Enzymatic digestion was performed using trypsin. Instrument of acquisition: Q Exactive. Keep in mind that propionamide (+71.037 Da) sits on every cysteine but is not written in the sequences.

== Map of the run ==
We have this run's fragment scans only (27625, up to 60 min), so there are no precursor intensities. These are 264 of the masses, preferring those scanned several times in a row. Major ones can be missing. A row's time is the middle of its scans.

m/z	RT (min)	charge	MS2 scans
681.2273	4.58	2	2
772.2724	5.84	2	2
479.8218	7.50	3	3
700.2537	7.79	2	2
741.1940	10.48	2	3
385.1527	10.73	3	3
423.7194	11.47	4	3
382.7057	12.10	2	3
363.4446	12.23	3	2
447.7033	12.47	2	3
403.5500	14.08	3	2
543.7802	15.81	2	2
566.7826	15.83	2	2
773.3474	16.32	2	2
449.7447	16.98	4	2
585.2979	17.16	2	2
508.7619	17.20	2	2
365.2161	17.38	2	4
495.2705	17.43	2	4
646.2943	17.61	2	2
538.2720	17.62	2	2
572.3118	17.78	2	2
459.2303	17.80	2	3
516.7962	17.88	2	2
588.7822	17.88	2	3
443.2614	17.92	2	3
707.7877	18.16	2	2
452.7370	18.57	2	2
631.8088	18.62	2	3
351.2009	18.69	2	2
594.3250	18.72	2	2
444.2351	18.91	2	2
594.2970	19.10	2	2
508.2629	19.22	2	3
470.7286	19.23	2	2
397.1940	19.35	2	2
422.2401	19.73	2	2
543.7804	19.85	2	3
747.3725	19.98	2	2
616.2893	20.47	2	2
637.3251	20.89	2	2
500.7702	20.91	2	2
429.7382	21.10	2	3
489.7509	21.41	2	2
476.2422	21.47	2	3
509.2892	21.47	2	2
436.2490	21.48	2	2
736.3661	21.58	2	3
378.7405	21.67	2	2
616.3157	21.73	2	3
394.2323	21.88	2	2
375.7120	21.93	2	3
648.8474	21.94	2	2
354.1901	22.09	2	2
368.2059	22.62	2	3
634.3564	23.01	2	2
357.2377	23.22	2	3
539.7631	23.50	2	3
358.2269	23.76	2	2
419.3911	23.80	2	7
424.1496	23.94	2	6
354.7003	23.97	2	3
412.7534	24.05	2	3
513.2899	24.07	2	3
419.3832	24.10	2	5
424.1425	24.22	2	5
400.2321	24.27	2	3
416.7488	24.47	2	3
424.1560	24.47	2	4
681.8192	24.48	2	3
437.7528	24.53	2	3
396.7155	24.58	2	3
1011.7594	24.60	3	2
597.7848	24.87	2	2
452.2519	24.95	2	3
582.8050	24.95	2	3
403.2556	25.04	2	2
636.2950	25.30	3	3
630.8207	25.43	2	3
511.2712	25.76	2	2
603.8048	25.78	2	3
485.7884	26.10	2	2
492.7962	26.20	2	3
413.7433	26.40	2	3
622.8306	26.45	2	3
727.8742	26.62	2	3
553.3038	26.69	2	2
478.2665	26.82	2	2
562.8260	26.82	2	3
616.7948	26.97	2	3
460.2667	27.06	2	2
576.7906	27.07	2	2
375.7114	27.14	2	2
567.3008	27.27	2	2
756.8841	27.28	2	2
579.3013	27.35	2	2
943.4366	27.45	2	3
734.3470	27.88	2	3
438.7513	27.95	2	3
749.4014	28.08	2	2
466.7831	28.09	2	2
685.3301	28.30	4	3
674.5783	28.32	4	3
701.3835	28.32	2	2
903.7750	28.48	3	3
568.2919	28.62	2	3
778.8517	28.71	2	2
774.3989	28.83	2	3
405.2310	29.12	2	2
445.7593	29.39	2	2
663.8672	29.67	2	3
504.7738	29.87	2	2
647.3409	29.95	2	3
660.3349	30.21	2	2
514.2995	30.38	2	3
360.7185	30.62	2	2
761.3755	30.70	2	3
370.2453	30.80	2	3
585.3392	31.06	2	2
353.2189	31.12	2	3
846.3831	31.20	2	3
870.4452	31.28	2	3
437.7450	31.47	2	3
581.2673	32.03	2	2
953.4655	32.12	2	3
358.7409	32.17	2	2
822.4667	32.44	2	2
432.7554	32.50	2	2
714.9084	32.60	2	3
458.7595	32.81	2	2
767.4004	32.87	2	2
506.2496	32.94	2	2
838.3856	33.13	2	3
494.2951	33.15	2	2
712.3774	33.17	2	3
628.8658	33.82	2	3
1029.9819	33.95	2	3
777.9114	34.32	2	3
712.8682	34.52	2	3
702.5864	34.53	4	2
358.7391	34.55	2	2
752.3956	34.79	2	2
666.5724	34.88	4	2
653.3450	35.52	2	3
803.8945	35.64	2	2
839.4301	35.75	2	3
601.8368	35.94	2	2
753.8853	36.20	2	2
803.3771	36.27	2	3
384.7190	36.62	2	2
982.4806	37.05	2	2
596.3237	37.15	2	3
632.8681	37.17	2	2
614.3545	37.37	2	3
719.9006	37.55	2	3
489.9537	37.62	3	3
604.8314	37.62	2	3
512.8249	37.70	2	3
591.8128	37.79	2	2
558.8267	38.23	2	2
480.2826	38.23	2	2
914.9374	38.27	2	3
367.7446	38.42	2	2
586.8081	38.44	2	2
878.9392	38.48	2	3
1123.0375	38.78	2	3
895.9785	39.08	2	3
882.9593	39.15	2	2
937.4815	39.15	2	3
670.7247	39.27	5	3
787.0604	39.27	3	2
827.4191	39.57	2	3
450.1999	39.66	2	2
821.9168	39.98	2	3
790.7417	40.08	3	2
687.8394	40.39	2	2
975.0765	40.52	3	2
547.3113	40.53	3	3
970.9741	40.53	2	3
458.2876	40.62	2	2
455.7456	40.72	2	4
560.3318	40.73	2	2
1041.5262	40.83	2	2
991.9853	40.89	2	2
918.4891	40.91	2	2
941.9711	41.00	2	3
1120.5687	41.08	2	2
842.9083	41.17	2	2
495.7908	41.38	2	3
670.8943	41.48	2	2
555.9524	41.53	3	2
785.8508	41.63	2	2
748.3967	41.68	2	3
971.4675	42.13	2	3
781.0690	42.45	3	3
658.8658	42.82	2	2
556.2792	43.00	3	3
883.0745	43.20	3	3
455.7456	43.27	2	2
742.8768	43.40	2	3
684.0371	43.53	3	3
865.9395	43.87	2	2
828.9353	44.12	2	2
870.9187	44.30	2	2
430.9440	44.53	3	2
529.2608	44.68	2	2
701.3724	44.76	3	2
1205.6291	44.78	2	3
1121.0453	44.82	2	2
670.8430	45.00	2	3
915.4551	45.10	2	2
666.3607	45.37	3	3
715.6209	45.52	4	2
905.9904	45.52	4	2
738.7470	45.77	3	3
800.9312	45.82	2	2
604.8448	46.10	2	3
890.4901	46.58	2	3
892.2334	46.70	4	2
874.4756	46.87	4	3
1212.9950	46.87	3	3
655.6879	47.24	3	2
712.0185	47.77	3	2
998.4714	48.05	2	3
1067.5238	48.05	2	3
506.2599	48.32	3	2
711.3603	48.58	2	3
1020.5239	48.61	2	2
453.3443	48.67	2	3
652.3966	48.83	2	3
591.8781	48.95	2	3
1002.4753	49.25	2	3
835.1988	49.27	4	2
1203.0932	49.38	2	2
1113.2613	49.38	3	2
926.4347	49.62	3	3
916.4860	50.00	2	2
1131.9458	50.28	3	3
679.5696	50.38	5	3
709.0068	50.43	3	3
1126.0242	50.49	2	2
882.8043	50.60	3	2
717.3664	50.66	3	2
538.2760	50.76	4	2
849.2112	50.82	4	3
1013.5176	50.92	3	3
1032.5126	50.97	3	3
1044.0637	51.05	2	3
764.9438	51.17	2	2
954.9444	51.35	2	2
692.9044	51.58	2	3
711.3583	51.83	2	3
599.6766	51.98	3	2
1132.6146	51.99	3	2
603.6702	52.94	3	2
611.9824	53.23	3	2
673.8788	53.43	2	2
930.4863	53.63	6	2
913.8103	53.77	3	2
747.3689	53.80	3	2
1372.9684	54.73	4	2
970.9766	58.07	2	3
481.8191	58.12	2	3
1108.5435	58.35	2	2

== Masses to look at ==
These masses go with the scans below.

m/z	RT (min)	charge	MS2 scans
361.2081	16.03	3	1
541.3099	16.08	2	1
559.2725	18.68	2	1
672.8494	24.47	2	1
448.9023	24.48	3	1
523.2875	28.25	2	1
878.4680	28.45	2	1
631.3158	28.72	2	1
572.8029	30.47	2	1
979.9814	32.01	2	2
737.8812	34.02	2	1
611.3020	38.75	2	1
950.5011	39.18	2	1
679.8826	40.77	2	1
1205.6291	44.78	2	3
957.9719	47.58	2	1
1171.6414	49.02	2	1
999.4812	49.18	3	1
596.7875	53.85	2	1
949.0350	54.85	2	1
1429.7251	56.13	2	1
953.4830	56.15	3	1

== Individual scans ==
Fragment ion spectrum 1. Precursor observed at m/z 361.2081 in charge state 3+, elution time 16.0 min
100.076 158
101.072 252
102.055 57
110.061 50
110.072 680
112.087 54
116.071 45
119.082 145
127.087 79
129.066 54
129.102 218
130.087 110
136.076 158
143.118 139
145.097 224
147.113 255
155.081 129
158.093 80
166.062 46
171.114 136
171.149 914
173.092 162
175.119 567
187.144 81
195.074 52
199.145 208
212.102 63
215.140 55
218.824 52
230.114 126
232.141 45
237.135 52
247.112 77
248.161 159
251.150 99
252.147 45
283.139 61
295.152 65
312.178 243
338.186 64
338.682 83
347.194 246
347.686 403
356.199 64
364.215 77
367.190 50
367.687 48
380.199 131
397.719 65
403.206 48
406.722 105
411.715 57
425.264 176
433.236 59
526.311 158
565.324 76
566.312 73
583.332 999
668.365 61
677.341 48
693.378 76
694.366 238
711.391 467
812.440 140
ID: VVATQGTLHR (secure)
Peak labels: 101.072 (imm Q), 110.072 (imm H), 112.087 (imm R-NH3), 143.118 (int(VA-CO)), 145.097 (int(AT-CO)), 155.081 (int(AT-H2O)), 158.093 (y(1)-NH3), 171.114 (int(VA)), 171.149 (a(2)), 173.092 (int(AT)), 175.119 (y(1)), 187.144 (int(TL-CO)), 199.145 (b(2)), 212.102 (int(TQ-H2O)), 215.140 (int(TL)), 230.114 (int(TQ)), 251.150 (int(LH)), 295.152 (y(2)-NH3), 312.178 (y(2)), 347.194 (y(6)-H2O^2+), 347.686 (y(6)-NH3^2+), 356.199 (y(6)^2+), 397.719 (y(7)-H2O^2+), 406.722 (y(7)^2+), 425.264 (y(3)), 433.236 (y(8)-H2O^2+), 526.311 (y(4)), 565.324 (y(5)-H2O), 583.332 (y(5)), 693.378 (y(6)-H2O), 694.366 (y(6)-NH3), 711.391 (y(6)), 812.440 (y(7))

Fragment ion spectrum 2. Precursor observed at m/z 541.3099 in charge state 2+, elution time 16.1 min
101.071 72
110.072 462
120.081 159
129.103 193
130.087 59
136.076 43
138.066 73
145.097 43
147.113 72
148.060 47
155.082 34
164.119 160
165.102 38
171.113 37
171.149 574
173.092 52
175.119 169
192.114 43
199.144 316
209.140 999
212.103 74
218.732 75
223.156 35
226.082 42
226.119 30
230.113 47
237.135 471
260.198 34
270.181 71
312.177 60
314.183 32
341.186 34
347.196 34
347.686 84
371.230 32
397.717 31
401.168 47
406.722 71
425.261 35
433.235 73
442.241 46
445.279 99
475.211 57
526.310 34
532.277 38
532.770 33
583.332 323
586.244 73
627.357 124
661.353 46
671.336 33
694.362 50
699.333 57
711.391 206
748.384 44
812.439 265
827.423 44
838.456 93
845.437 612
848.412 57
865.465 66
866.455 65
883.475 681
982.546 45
The same neutral mass as scan 1, in a different charge state and at about the same time. Recurring here: that scan's y(1), y(2), y(3), y(4), y(5), y(6), y(7) and y(7)^2+.
ID: VVATQGTLHR (secure)
Peak labels: 101.071 (imm Q), 110.072 (imm H), 145.097 (int(AT-CO)), 155.082 (int(AT-H2O)), 171.113 (int(VA)), 171.149 (a(2)), 173.092 (int(AT)), 175.119 (y(1)), 199.144 (b(2)), 212.103 (int(TQ-H2O)), 230.113 (int(TQ)), 270.181 (b(3)), 312.177 (y(2)), 347.196 (y(6)-H2O^2+), 347.686 (y(6)-NH3^2+), 371.230 (b(4)), 397.717 (y(7)-H2O^2+), 406.722 (y(7)^2+), 425.261 (y(3)), 433.235 (y(8)-H2O^2+), 442.241 (y(8)^2+), 526.310 (y(4)), 583.332 (y(5)), 694.362 (y(6)-NH3), 711.391 (y(6)), 812.439 (y(7)), 865.465 (y(8)-H2O), 866.455 (y(8)-NH3), 883.475 (y(8)), 982.546 (y(9))

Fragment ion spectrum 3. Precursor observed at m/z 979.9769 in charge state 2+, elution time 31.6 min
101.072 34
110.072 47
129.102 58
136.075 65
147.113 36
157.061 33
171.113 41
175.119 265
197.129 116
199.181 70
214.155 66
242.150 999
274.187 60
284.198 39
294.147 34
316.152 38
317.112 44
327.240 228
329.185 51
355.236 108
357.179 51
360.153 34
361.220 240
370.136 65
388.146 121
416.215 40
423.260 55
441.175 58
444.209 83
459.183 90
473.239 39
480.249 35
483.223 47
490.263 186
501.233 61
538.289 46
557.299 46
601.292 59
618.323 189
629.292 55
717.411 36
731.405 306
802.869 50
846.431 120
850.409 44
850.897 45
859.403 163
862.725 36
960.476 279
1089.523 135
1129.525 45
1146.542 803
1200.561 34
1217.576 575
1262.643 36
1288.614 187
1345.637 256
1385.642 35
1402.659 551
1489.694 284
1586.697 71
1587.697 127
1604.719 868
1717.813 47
ID: AGLIN(deam)SGGAAGENDLQESVR (secure)
Peak labels: 101.072 (a(2)), 171.113 (int(GL)), 175.119 (y(1)), 214.155 (a(3)), 242.150 (b(3)), 274.187 (y(2)), 284.198 (int(GLI)), 316.152 (int(IN(deam)S)), 317.112 (int(N(deam)SGG)), 327.240 (a(4)), 355.236 (b(4)), 357.179 (int(DLQ)), 361.220 (y(3)), 444.209 (int(QESV)), 473.239 (y(4)-NH3), 490.263 (y(4)), 557.299 (b(6)), 601.292 (y(5)-NH3), 618.323 (y(5)), 731.405 (y(6)), 802.869 (y(16)^2+), 846.431 (y(7)), 850.897 (y(17)-NH3^2+), 859.403 (y(17)^2+), 960.476 (y(8)), 1089.523 (y(9)), 1129.525 (y(10)-NH3), 1146.542 (y(10)), 1200.561 (y(11)-NH3), 1217.576 (y(11)), 1288.614 (y(12)), 1345.637 (y(13)), 1385.642 (y(14)-NH3), 1402.659 (y(14)), 1489.694 (y(15)), 1586.697 (y(16)-H2O), 1587.697 (y(16)-NH3), 1604.719 (y(16)), 1717.813 (y(17))

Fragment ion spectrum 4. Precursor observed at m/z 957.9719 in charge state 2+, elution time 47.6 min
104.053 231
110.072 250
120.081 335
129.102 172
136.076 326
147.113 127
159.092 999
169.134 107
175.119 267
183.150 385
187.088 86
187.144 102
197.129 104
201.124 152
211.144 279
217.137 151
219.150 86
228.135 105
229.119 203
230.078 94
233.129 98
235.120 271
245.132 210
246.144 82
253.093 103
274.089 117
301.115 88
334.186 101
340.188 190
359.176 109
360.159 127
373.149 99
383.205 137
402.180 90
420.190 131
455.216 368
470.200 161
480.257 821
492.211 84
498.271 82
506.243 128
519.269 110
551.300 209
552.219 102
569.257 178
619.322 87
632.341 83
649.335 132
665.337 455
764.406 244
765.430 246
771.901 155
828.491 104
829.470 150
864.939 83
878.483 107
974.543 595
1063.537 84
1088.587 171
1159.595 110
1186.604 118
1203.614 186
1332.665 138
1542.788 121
ID: LAGTNSGSFDSLYVAAWR (uncertain) or HPVFVTEGQPSSSRSGSR (outside chance)
The fragments do not clearly separate these candidates.
Peak labels under the best match: 120.081 (imm F), 136.076 (imm Y), 159.092 (imm W), 175.119 (y(1)), 878.483 (y(7)), 1063.537 (y(9)-NH3)

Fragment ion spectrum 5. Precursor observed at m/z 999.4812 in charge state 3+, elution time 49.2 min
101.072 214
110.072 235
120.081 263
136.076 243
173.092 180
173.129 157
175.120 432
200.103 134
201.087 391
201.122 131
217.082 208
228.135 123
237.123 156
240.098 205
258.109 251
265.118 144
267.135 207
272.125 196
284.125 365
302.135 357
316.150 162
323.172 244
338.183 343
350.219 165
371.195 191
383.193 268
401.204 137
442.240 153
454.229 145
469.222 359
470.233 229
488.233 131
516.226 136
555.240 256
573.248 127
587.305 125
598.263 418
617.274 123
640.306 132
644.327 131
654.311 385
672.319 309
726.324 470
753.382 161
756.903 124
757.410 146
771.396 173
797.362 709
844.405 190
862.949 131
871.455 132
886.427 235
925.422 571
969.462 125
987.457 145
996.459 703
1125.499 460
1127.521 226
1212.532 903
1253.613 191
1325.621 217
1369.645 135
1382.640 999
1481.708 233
ID: AETVDGVVDTSALEQVGLSEAQAQEMYR (secure)
Peak labels: 101.072 (imm Q), 136.076 (imm Y), 173.092 (a(2)), 173.129 (int(TV-CO)), 175.120 (y(1)), 200.103 (int(AQ)), 201.087 (b(2)), 201.122 (int(TV)), 217.082 (int(DT)), 228.135 (int(QV)), 240.098 (int(EQ-H2O)), 258.109 (int(EQ)), 272.125 (int(VDG)), 284.125 (b(3)-H2O), 302.135 (b(3)), 316.150 (int(TVD)), 338.183 (y(2)), 371.195 (int(LEQ)), 383.193 (b(4)-H2O), 401.204 (b(4)), 469.222 (y(3)), 488.233 (a(5)), 516.226 (b(5)), 555.240 (b(6)-H2O), 573.248 (b(6)), 598.263 (y(4)), 644.327 (a(7)), 654.311 (b(7)-H2O), 672.319 (b(7)), 726.324 (y(5)), 753.382 (b(8)-H2O), 771.396 (b(8)), 797.362 (y(6)), 886.427 (b(9)), 925.422 (y(7)), 969.462 (b(10)-H2O), 987.457 (b(10)), 996.459 (y(8)), 1125.499 (y(9)), 1127.521 (b(12)-H2O), 1212.532 (y(10)), 1325.621 (y(11)), 1369.645 (b(14)-H2O), 1382.640 (y(12)), 1481.708 (y(13))

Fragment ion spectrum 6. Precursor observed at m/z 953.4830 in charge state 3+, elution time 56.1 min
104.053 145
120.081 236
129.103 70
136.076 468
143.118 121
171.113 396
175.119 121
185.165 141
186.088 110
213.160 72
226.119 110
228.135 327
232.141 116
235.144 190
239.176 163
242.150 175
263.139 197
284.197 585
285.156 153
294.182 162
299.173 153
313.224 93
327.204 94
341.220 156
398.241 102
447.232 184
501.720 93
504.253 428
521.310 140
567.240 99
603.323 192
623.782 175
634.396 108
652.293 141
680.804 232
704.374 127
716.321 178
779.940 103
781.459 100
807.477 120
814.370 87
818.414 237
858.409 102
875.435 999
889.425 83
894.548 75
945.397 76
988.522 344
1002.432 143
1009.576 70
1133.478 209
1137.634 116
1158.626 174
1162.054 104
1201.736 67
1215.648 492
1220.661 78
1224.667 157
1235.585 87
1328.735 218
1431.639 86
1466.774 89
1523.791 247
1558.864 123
ID: IQGGEGSNAMGMIGGAVIGGLLGNTVGGGTGR (secure)
Peak labels: 104.053 (imm M), 143.118 (int(IG-CO)), 171.113 (int(IG)), 175.119 (y(1)), 185.165 (int(VI-CO)), 186.088 (int(QG)), 213.160 (int(VI)), 228.135 (int(IGG)), 232.141 (y(2)), 242.150 (b(2)), 284.197 (int(AVI)), 285.156 (int(LGN)), 299.173 (b(3)), 327.204 (int(VIGG)), 341.220 (int(GAVI)), 398.241 (int(LLGN)), 447.232 (y(5)), 504.253 (y(6)), 603.323 (y(7)), 704.374 (y(8)), 814.370 (b(9)), 818.414 (y(9)), 858.409 (y(10)-NH3), 875.435 (y(10)), 988.522 (y(11)), 1002.432 (b(11)), 1133.478 (b(12)), 1158.626 (y(13)), 1215.648 (y(14)), 1328.735 (y(15)), 1431.639 (b(16))

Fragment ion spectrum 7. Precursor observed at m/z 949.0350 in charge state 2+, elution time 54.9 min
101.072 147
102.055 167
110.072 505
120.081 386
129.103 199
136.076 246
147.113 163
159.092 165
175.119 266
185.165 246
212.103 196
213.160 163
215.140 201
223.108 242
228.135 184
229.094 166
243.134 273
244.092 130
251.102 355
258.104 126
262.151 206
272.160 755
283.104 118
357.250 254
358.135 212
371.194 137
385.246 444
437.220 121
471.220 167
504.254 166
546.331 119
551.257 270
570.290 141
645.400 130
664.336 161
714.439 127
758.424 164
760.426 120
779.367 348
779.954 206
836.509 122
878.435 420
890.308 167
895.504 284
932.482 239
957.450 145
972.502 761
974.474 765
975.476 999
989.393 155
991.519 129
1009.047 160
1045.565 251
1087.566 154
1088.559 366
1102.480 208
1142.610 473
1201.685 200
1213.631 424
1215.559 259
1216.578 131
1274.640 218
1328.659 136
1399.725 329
ID: TGLIIWAGLPDDVQASLK (probable)
Peak labels: 101.072 (imm Q), 129.103 (y(1)-H2O), 147.113 (y(1)), 159.092 (imm W), 272.160 (b(3)), 357.250 (a(4)), 385.246 (b(4)), 546.331 (y(5)), 645.400 (y(6)), 760.426 (y(7)), 972.502 (y(9)), 1142.610 (y(11)), 1213.631 (y(12)), 1399.725 (y(13))

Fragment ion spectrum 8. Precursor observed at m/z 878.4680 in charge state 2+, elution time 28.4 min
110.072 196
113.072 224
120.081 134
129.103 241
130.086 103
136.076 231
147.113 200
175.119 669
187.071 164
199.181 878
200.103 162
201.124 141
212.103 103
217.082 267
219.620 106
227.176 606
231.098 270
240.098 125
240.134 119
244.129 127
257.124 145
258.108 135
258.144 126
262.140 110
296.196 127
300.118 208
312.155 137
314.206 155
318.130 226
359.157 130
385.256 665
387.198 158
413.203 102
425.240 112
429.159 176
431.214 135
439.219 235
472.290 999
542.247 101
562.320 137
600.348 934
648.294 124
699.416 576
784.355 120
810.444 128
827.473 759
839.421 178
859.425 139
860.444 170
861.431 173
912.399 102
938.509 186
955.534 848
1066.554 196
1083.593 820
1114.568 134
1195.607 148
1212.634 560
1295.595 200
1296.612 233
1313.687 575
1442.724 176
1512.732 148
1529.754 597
ID: LLSETEQQQVQSPLR (secure)
Peak labels: 175.119 (y(1)), 199.181 (a(2)), 201.124 (int(LS)), 217.082 (int(SE)), 227.176 (b(2)), 231.098 (int(ET)), 240.098 (int(EQ-H2O)), 257.124 (int(QQ)), 258.108 (int(EQ)), 296.196 (b(3)-H2O), 300.118 (int(SET-H2O)), 314.206 (b(3)), 318.130 (int(SET)), 359.157 (int(TEQ)), 385.256 (y(3)), 425.240 (b(4)-H2O), 431.214 (int(LSET)), 472.290 (y(4)), 600.348 (y(5)), 699.416 (y(6)), 810.444 (y(7)-NH3), 827.473 (y(7)), 938.509 (y(8)-NH3), 955.534 (y(8)), 1083.593 (y(9)), 1195.607 (y(10)-NH3), 1212.634 (y(10)), 1313.687 (y(11)), 1442.724 (y(12)), 1512.732 (y(13)-NH3), 1529.754 (y(13))

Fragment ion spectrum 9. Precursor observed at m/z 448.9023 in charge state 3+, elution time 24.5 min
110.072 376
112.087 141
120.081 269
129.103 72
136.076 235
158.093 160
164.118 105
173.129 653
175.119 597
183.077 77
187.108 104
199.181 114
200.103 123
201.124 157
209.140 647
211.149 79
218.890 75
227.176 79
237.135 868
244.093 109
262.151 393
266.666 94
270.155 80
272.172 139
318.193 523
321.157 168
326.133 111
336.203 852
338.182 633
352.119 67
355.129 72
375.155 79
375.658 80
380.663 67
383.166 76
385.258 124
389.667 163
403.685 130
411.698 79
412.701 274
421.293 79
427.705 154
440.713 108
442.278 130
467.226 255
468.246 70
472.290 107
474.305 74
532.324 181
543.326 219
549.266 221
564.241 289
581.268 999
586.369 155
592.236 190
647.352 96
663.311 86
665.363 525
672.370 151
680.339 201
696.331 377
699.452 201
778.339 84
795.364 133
ID: HVVITDVNEYR (secure)
Peak labels: 110.072 (imm H), 112.087 (imm R-NH3), 136.076 (imm Y), 158.093 (y(1)-NH3), 175.119 (y(1)), 209.140 (a(2)), 237.135 (b(2)), 244.093 (int(NE)), 266.666 (b(5)-H2O^2+), 318.193 (b(3)-H2O), 321.157 (y(2)-NH3), 336.203 (b(3)), 338.182 (y(2)), 467.226 (y(3)), 532.324 (b(5)-H2O), 564.241 (y(4)-NH3), 581.268 (y(4)), 647.352 (b(6)-H2O), 663.311 (y(5)-NH3), 665.363 (b(6)), 680.339 (y(5)), 778.339 (y(6)-NH3), 795.364 (y(6))

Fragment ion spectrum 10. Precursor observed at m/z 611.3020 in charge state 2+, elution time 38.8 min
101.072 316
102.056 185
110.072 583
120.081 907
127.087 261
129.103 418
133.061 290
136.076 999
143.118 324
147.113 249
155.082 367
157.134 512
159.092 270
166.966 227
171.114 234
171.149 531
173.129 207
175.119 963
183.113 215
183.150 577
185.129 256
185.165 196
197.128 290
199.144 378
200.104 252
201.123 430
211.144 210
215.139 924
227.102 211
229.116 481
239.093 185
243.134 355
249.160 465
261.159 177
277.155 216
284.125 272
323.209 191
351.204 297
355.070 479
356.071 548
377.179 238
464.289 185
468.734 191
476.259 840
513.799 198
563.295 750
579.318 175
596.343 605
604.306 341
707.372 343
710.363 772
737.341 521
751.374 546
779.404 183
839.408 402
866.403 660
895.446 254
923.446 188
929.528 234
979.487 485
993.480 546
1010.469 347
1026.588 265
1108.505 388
ID: IDGPEFSPFGR (secure)
Peak labels: 102.056 (imm E), 120.081 (imm F), 175.119 (y(1)), 201.123 (a(2)), 229.116 (b(2)), 284.125 (int(GPE)), 468.734 (y(8)^2+), 476.259 (y(4)), 563.295 (y(5)), 710.363 (y(6)), 839.408 (y(7)), 993.480 (y(9)), 1108.505 (y(10))

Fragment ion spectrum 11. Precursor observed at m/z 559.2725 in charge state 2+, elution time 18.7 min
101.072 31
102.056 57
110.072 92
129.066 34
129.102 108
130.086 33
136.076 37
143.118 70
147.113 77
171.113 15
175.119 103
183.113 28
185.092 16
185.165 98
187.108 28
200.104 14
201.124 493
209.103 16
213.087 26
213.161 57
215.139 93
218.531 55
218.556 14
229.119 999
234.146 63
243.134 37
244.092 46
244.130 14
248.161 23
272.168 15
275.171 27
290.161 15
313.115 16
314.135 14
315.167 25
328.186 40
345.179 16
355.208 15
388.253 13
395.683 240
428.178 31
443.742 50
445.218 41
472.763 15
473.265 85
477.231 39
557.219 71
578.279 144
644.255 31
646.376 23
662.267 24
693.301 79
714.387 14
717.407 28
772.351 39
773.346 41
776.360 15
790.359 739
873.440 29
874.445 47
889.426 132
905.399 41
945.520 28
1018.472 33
ID: VEVPDTNESK (secure)
Peak labels: 102.056 (imm E), 129.102 (y(1)-H2O), 130.086 (y(1)-NH3), 147.113 (y(1)), 185.092 (int(PD-CO)), 201.124 (a(2)), 213.087 (int(PD)), 229.119 (b(2)), 234.146 (y(2)), 244.092 (int(NE)), 314.135 (int(PDT)), 328.186 (b(3)), 345.179 (y(3)-H2O), 395.683 (y(7)^2+), 428.178 (int(PDTN)), 445.218 (y(8)^2+), 477.231 (y(4)), 557.219 (int(PDTNE)), 578.279 (y(5)), 644.255 (int(PDTNES)), 693.301 (y(6)), 772.351 (y(7)-H2O), 790.359 (y(7)), 889.426 (y(8)), 1018.472 (y(9))

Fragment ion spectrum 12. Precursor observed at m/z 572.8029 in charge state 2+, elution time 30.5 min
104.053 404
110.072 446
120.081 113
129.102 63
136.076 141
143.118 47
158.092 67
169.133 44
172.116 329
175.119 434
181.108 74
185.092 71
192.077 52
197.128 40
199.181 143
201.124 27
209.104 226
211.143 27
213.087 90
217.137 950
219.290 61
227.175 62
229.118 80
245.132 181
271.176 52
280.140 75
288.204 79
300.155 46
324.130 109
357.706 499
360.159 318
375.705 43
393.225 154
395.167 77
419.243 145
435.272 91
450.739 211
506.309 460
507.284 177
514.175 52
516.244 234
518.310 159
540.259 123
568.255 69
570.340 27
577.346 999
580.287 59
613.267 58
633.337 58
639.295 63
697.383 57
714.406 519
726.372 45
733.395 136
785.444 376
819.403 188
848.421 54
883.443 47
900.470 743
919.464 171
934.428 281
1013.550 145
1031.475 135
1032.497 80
ID: MLDPQGTRAR (outside chance)
Peak labels: 104.053 (imm M), 158.092 (y(1)-NH3), 175.119 (y(1)), 217.137 (a(2)), 245.132 (b(2)), 360.159 (b(3)), 393.225 (y(7)^2+), 450.739 (y(8)^2+), 507.284 (y(9)^2+), 568.255 (b(5)-NH3), 785.444 (y(7)), 883.443 (y(8)-NH3), 900.470 (y(8)), 1013.550 (y(9))

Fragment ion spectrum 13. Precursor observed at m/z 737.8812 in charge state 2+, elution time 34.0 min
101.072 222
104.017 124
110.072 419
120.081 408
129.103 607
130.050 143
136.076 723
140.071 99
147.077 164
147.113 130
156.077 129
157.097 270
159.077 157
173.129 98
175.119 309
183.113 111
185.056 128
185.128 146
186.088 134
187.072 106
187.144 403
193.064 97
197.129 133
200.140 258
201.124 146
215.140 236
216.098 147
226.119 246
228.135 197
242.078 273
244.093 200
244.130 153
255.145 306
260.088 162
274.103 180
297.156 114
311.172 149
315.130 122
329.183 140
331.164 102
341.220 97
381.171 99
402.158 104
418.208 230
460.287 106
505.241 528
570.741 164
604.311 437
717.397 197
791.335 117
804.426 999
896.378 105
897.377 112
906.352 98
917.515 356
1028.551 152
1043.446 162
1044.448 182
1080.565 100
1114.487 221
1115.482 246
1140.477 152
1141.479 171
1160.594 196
ID: no reliable match

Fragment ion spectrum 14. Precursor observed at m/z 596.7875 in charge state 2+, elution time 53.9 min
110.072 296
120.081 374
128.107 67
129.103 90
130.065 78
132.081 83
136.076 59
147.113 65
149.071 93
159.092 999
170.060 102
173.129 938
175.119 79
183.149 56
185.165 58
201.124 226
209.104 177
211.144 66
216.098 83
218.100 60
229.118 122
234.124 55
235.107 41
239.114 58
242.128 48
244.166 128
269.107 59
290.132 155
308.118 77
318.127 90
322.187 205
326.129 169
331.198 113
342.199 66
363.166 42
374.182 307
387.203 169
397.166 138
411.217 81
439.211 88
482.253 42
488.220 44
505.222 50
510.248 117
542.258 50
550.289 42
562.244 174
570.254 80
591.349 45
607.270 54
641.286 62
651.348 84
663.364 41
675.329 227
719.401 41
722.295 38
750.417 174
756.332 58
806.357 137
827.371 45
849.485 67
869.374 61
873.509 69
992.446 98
ID: SIWMIGMHAF (secure)
Peak labels: 110.072 (imm H), 120.081 (imm F), 159.092 (imm W), 173.129 (a(2)), 201.124 (b(2)), 209.104 (int(HA)), 269.107 (int(MH)), 290.132 (int(WM-CO)), 318.127 (int(WM)), 326.129 (int(GMH)), 374.182 (y(3)), 387.203 (b(3)), 397.166 (int(GMHA)), 439.211 (int(IGMH)), 505.222 (y(4)), 562.244 (y(5)), 675.329 (y(6)), 992.446 (y(8))

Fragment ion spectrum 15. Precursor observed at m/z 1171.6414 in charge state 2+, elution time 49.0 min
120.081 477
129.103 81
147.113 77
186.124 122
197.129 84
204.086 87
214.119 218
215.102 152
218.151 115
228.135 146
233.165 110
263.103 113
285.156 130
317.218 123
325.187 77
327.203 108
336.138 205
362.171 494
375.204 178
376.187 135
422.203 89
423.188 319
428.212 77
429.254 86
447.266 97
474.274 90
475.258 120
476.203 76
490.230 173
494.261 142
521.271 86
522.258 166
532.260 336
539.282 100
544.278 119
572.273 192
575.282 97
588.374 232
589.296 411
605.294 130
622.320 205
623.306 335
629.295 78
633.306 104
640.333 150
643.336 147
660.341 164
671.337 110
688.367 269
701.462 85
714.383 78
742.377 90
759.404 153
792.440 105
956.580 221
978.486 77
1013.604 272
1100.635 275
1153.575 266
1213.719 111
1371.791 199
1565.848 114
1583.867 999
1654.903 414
ID: VDFINVAPDGTLSGPGTIGTIVAK (secure)
Peak labels: 120.081 (imm F), 129.103 (y(1)-H2O), 147.113 (y(1)), 186.124 (int(NV-CO)), 214.119 (int(NV)), 215.102 (b(2)), 218.151 (y(2)), 228.135 (int(IN)), 263.103 (int(DF)), 285.156 (int(NVA)), 317.218 (y(3)), 327.203 (int(INV)), 362.171 (b(3)), 375.204 (int(FIN)), 376.187 (int(DFI)), 474.274 (int(FINV)), 475.258 (b(4)), 490.230 (int(DFIN)), 572.273 (b(5)-NH3), 588.374 (y(6)), 589.296 (b(5)), 671.337 (b(6)-NH3), 688.367 (b(6)), 701.462 (y(7)), 742.377 (b(7)-NH3), 759.404 (b(7)), 792.440 (y(17)^2+), 956.580 (y(10)), 1013.604 (y(11)), 1100.635 (y(12)), 1213.719 (y(13)), 1371.791 (y(15)), 1565.848 (y(17)-H2O), 1583.867 (y(17)), 1654.903 (y(18))

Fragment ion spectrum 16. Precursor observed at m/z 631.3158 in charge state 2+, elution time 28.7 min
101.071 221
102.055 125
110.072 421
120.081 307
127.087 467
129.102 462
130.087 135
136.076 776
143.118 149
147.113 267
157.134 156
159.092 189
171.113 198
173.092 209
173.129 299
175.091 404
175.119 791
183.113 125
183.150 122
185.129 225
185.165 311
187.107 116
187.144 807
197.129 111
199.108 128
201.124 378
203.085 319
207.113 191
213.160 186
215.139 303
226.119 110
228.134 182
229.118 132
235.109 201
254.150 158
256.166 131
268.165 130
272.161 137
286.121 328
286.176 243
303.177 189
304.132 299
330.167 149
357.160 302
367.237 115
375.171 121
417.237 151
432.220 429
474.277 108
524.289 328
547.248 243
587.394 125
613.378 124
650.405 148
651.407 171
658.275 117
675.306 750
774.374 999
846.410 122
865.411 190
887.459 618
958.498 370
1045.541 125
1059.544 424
ID: AMTALVQDAADR (secure)
Peak labels: 101.071 (imm Q), 175.091 (a(2)), 175.119 (y(1)), 203.085 (b(2)), 268.165 (int(TAL-H2O)), 286.121 (b(3)-H2O), 286.176 (int(TAL)), 304.132 (b(3)), 357.160 (b(4)-H2O), 375.171 (b(4)), 432.220 (y(4)), 547.248 (y(5)), 658.275 (y(6)-NH3), 675.306 (y(6)), 774.374 (y(7)), 887.459 (y(8)), 958.498 (y(9)), 1059.544 (y(10))

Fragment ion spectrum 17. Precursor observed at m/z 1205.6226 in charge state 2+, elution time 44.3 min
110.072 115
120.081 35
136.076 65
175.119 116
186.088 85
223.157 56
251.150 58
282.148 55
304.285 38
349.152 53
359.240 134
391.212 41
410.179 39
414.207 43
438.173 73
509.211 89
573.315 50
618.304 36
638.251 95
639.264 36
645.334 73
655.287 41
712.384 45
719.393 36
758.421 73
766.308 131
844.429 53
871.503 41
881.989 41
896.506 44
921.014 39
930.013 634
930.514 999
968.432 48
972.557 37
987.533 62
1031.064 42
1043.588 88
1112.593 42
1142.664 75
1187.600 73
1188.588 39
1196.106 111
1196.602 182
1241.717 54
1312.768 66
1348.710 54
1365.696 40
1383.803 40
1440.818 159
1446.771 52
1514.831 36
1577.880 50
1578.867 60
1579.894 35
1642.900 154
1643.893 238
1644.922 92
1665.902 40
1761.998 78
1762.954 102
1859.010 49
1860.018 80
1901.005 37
ID: ANYSNPPSHGAAVVATILGNDALR via the M+2 peak (probable) or ANYSN(deam)PPSHGAAVVATILGNDALR via the M+1 peak (outside chance)
The extra dalton could be deamidation or an isotope peak.
Peak labels under the best match: 110.072 (imm H), 136.076 (imm Y), 175.119 (y(1)), 186.088 (b(2)), 282.148 (int(PPS)), 349.152 (b(3)), 359.240 (y(3)), 645.334 (y(6)), 758.421 (y(7)), 871.503 (y(8)), 921.014 (y(19)-H2O^2+), 930.013 (y(19)^2+), 930.514 (y(19)^2+ isotope), 968.432 (b(9)), 972.557 (y(9)), 1043.588 (y(10)), 1142.664 (y(11)), 1196.106 (precursor-NH3^2+), 1196.602 (precursor-NH3^2+ isotope), 1241.717 (y(12)), 1312.768 (y(13)), 1383.803 (y(14)), 1440.818 (y(15)), 1577.880 (y(16)), 1859.010 (y(19)), 1860.018 (y(19) isotope)

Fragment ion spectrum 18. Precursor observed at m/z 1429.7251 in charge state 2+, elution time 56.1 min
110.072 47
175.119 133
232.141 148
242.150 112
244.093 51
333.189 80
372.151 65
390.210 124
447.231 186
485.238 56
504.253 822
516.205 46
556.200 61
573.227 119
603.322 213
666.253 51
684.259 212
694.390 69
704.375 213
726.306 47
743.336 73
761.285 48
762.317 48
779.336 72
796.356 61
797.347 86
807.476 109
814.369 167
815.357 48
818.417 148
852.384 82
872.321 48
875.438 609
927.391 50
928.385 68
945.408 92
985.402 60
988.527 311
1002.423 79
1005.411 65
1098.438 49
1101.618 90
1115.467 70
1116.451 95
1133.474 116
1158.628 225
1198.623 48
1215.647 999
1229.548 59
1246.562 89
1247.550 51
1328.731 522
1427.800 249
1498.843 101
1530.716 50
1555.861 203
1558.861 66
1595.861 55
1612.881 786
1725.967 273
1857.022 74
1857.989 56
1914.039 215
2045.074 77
The same neutral mass as scan 6, at another charge and at about the same time. Recurring here: scan 6's y(7), y(8), y(9), y(10), y(11), y(13), y(14) and y(15).
ID: IQGGEGSNAMGMIGGAVIGGLLGNTVGGGTGR (probable)
Peak labels: 175.119 (y(1)), 232.141 (y(2)), 242.150 (b(2)), 244.093 (int(GGE)), 333.189 (y(3)), 372.151 (int(QGGE)), 390.210 (y(4)), 447.231 (y(5)), 485.238 (b(5)), 504.253 (y(6)), 603.322 (y(7)), 704.375 (y(8)), 726.306 (b(8)-NH3), 743.336 (b(8)), 796.356 (b(9)-H2O), 797.347 (b(9)-NH3), 814.369 (b(9)), 818.417 (y(9)), 875.438 (y(10)), 927.391 (b(10)-H2O), 928.385 (b(10)-NH3), 945.408 (b(10)), 985.402 (b(11)-NH3), 988.527 (y(11)), 1002.423 (b(11)), 1101.618 (y(12)), 1115.467 (b(12)-H2O), 1116.451 (b(12)-NH3), 1133.474 (b(12)), 1158.628 (y(13)), 1198.623 (y(14)-NH3), 1215.647 (y(14)), 1229.548 (b(13)-NH3), 1246.562 (b(13)), 1328.731 (y(15)), 1427.800 (y(16)), 1498.843 (y(17)), 1530.716 (b(17)), 1555.861 (y(18)), 1595.861 (y(19)-NH3), 1612.881 (y(19)), 1725.967 (y(20)), 1857.022 (y(21)), 1914.039 (y(22)), 2045.074 (y(23))

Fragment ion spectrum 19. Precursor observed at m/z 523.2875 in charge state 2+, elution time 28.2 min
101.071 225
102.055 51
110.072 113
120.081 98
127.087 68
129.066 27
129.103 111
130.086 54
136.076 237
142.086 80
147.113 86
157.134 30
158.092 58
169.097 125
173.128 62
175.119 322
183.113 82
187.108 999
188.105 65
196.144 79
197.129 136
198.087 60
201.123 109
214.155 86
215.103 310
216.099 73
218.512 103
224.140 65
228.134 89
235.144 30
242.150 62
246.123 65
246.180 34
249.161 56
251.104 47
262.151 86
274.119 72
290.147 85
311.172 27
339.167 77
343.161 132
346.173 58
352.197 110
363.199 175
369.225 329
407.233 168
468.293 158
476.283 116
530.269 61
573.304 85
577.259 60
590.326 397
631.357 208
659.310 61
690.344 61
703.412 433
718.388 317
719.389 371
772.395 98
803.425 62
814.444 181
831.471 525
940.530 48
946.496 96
ID: VDLSYVPPR (secure)
Peak labels: 136.076 (imm Y), 158.092 (y(1)-NH3), 173.128 (int(LS-CO)), 175.119 (y(1)), 183.113 (int(LS-H2O)), 187.108 (a(2)), 197.129 (int(VP)), 201.123 (int(LS)), 215.103 (b(2)), 251.104 (int(SY)), 352.197 (y(3)-NH3), 369.225 (y(3)), 407.233 (y(7)-H2O^2+), 468.293 (y(4)), 631.357 (y(5)), 718.388 (y(6)), 814.444 (y(7)-NH3), 831.471 (y(7)), 946.496 (y(8))
Likely co-fragmented peptide: DVQLNLTSR (2+), giving 262.151 (y(2)), 343.161 (b(3)), 363.199 (y(3)), 476.283 (y(4)), 590.326 (y(5)), 703.412 (y(6))

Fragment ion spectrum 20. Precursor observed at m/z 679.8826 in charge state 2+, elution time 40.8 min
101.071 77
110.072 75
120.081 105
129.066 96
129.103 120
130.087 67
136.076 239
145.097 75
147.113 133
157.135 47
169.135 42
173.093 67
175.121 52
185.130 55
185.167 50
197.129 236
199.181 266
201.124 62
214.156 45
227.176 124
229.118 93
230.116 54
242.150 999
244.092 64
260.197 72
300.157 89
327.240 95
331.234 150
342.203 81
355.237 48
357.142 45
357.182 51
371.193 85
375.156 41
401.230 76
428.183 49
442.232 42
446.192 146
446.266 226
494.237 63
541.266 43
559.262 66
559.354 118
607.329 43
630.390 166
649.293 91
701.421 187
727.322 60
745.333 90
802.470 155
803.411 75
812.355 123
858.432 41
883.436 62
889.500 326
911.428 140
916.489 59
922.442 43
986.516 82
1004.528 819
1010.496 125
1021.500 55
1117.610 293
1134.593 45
ID: GALIDSTAAIDALK (secure)
Peak labels: 101.071 (a(2)), 129.066 (b(2)), 129.103 (y(1)-H2O), 130.087 (y(1)-NH3), 145.097 (int(TA-CO)), 147.113 (y(1)), 157.135 (int(AL-CO)), 173.093 (int(TA)), 185.130 (int(AL)), 199.181 (int(LI-CO)), 201.124 (int(ID-CO)), 214.156 (a(3)), 227.176 (int(LI)), 229.118 (int(ID)), 242.150 (b(3)), 260.197 (y(2)), 300.157 (int(AID)), 327.240 (a(4)), 331.234 (y(3)), 342.203 (int(LID)), 355.237 (b(4)), 371.193 (int(AAID)), 446.266 (y(4)), 630.390 (y(6)), 701.421 (y(7)), 802.470 (y(8)), 889.500 (y(9)), 986.516 (y(10)-H2O), 1004.528 (y(10)), 1117.610 (y(11))
Likely co-fragmented peptide: RYEAEYVVILAGDHIYK (3+), giving 649.293 (b(5)), 803.411 (y(7)), 812.355 (b(6)), 911.428 (b(7)), 916.489 (y(8)), 1010.496 (b(8))

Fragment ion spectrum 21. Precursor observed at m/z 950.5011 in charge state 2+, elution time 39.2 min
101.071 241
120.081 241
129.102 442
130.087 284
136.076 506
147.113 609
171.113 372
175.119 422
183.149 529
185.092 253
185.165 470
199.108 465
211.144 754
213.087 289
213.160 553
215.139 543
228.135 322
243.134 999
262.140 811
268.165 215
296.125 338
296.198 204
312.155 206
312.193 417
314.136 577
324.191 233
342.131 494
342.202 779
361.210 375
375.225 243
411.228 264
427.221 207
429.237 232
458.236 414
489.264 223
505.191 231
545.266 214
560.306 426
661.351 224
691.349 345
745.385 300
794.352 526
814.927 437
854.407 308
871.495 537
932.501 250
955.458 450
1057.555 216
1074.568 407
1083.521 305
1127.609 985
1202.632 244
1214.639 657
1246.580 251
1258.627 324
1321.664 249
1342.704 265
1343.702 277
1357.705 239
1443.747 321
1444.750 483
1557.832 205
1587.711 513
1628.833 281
ID: SAIPSEIQGEEGTLIIDK (probable)
Peak labels: 101.071 (imm Q), 129.102 (y(1)-H2O), 130.087 (y(1)-NH3), 147.113 (y(1)), 262.140 (y(2)), 375.225 (y(3)), 814.927 (y(15)^2+), 1057.555 (y(10)-NH3), 1074.568 (y(10)), 1202.632 (y(11)), 1444.750 (y(13)), 1628.833 (y(15))

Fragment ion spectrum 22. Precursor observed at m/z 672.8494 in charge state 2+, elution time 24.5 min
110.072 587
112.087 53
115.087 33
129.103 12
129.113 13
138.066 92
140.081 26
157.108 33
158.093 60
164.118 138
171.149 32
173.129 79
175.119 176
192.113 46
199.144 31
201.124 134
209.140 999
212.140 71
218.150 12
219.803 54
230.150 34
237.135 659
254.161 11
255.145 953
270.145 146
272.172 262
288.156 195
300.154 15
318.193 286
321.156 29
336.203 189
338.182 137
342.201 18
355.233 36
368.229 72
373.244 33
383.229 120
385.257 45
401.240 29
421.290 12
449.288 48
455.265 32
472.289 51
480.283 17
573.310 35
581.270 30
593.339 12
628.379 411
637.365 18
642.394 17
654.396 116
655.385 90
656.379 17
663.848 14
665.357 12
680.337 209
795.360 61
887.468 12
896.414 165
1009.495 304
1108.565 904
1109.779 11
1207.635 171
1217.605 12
Same neutral mass as scan 9, in a different charge state and at about the same time. Shared peaks include that scan's b(2), b(3), b(6), y(1), y(2), y(4), y(5) and y(6).
ID: HVVITDVNEYR (secure)
Peak labels: 110.072 (imm H), 112.087 (imm R-NH3), 129.113 (imm R), 157.108 (y(1)-H2O), 158.093 (y(1)-NH3), 171.149 (int(VV-CO)), 175.119 (y(1)), 199.144 (int(VV)), 209.140 (a(2)), 237.135 (b(2)), 318.193 (b(3)-H2O), 321.156 (y(2)-NH3), 336.203 (b(3)), 338.182 (y(2)), 421.290 (a(4)), 449.288 (b(4)), 581.270 (y(4)), 637.365 (a(6)), 663.848 (precursor-H2O^2+), 665.357 (b(6)), 680.337 (y(5)), 795.360 (y(6)), 896.414 (y(7)), 1009.495 (y(8)), 1108.565 (y(9)), 1207.635 (y(10))

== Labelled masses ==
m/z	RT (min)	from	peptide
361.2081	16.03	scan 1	VVATQGTLHR
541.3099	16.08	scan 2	VVATQGTLHR
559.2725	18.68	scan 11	VEVPDTNESK
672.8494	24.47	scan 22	HVVITDVNEYR
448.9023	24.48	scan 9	HVVITDVNEYR
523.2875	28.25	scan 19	VDLSYVPPR
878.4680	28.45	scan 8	LLSETEQQQVQSPLR
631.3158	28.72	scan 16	AMTALVQDAADR
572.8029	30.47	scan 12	MLDPQGTRAR (only a guess)
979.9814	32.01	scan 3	AGLIN(deam)SGGAAGENDLQESVR
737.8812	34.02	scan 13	unlabelled
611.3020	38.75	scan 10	IDGPEFSPFGR
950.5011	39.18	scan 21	SAIPSEIQGEEGTLIIDK
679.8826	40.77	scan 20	GALIDSTAAIDALK
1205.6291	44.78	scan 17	ANYSNPPSHGAAVVATILGNDALR via the M+2 peak
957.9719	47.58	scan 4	LAGTNSGSFDSLYVAAWR (only a guess)
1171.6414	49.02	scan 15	VDFINVAPDGTLSGPGTIGTIVAK
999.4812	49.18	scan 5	AETVDGVVDTSALEQVGLSEAQAQEMYR
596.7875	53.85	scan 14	SIWMIGMHAF
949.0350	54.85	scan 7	TGLIIWAGLPDDVQASLK
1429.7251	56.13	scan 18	IQGGEGSNAMGMIGGAVIGGLLGNTVGGGTGR
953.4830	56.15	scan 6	IQGGEGSNAMGMIGGAVIGGLLGNTVGGGTGR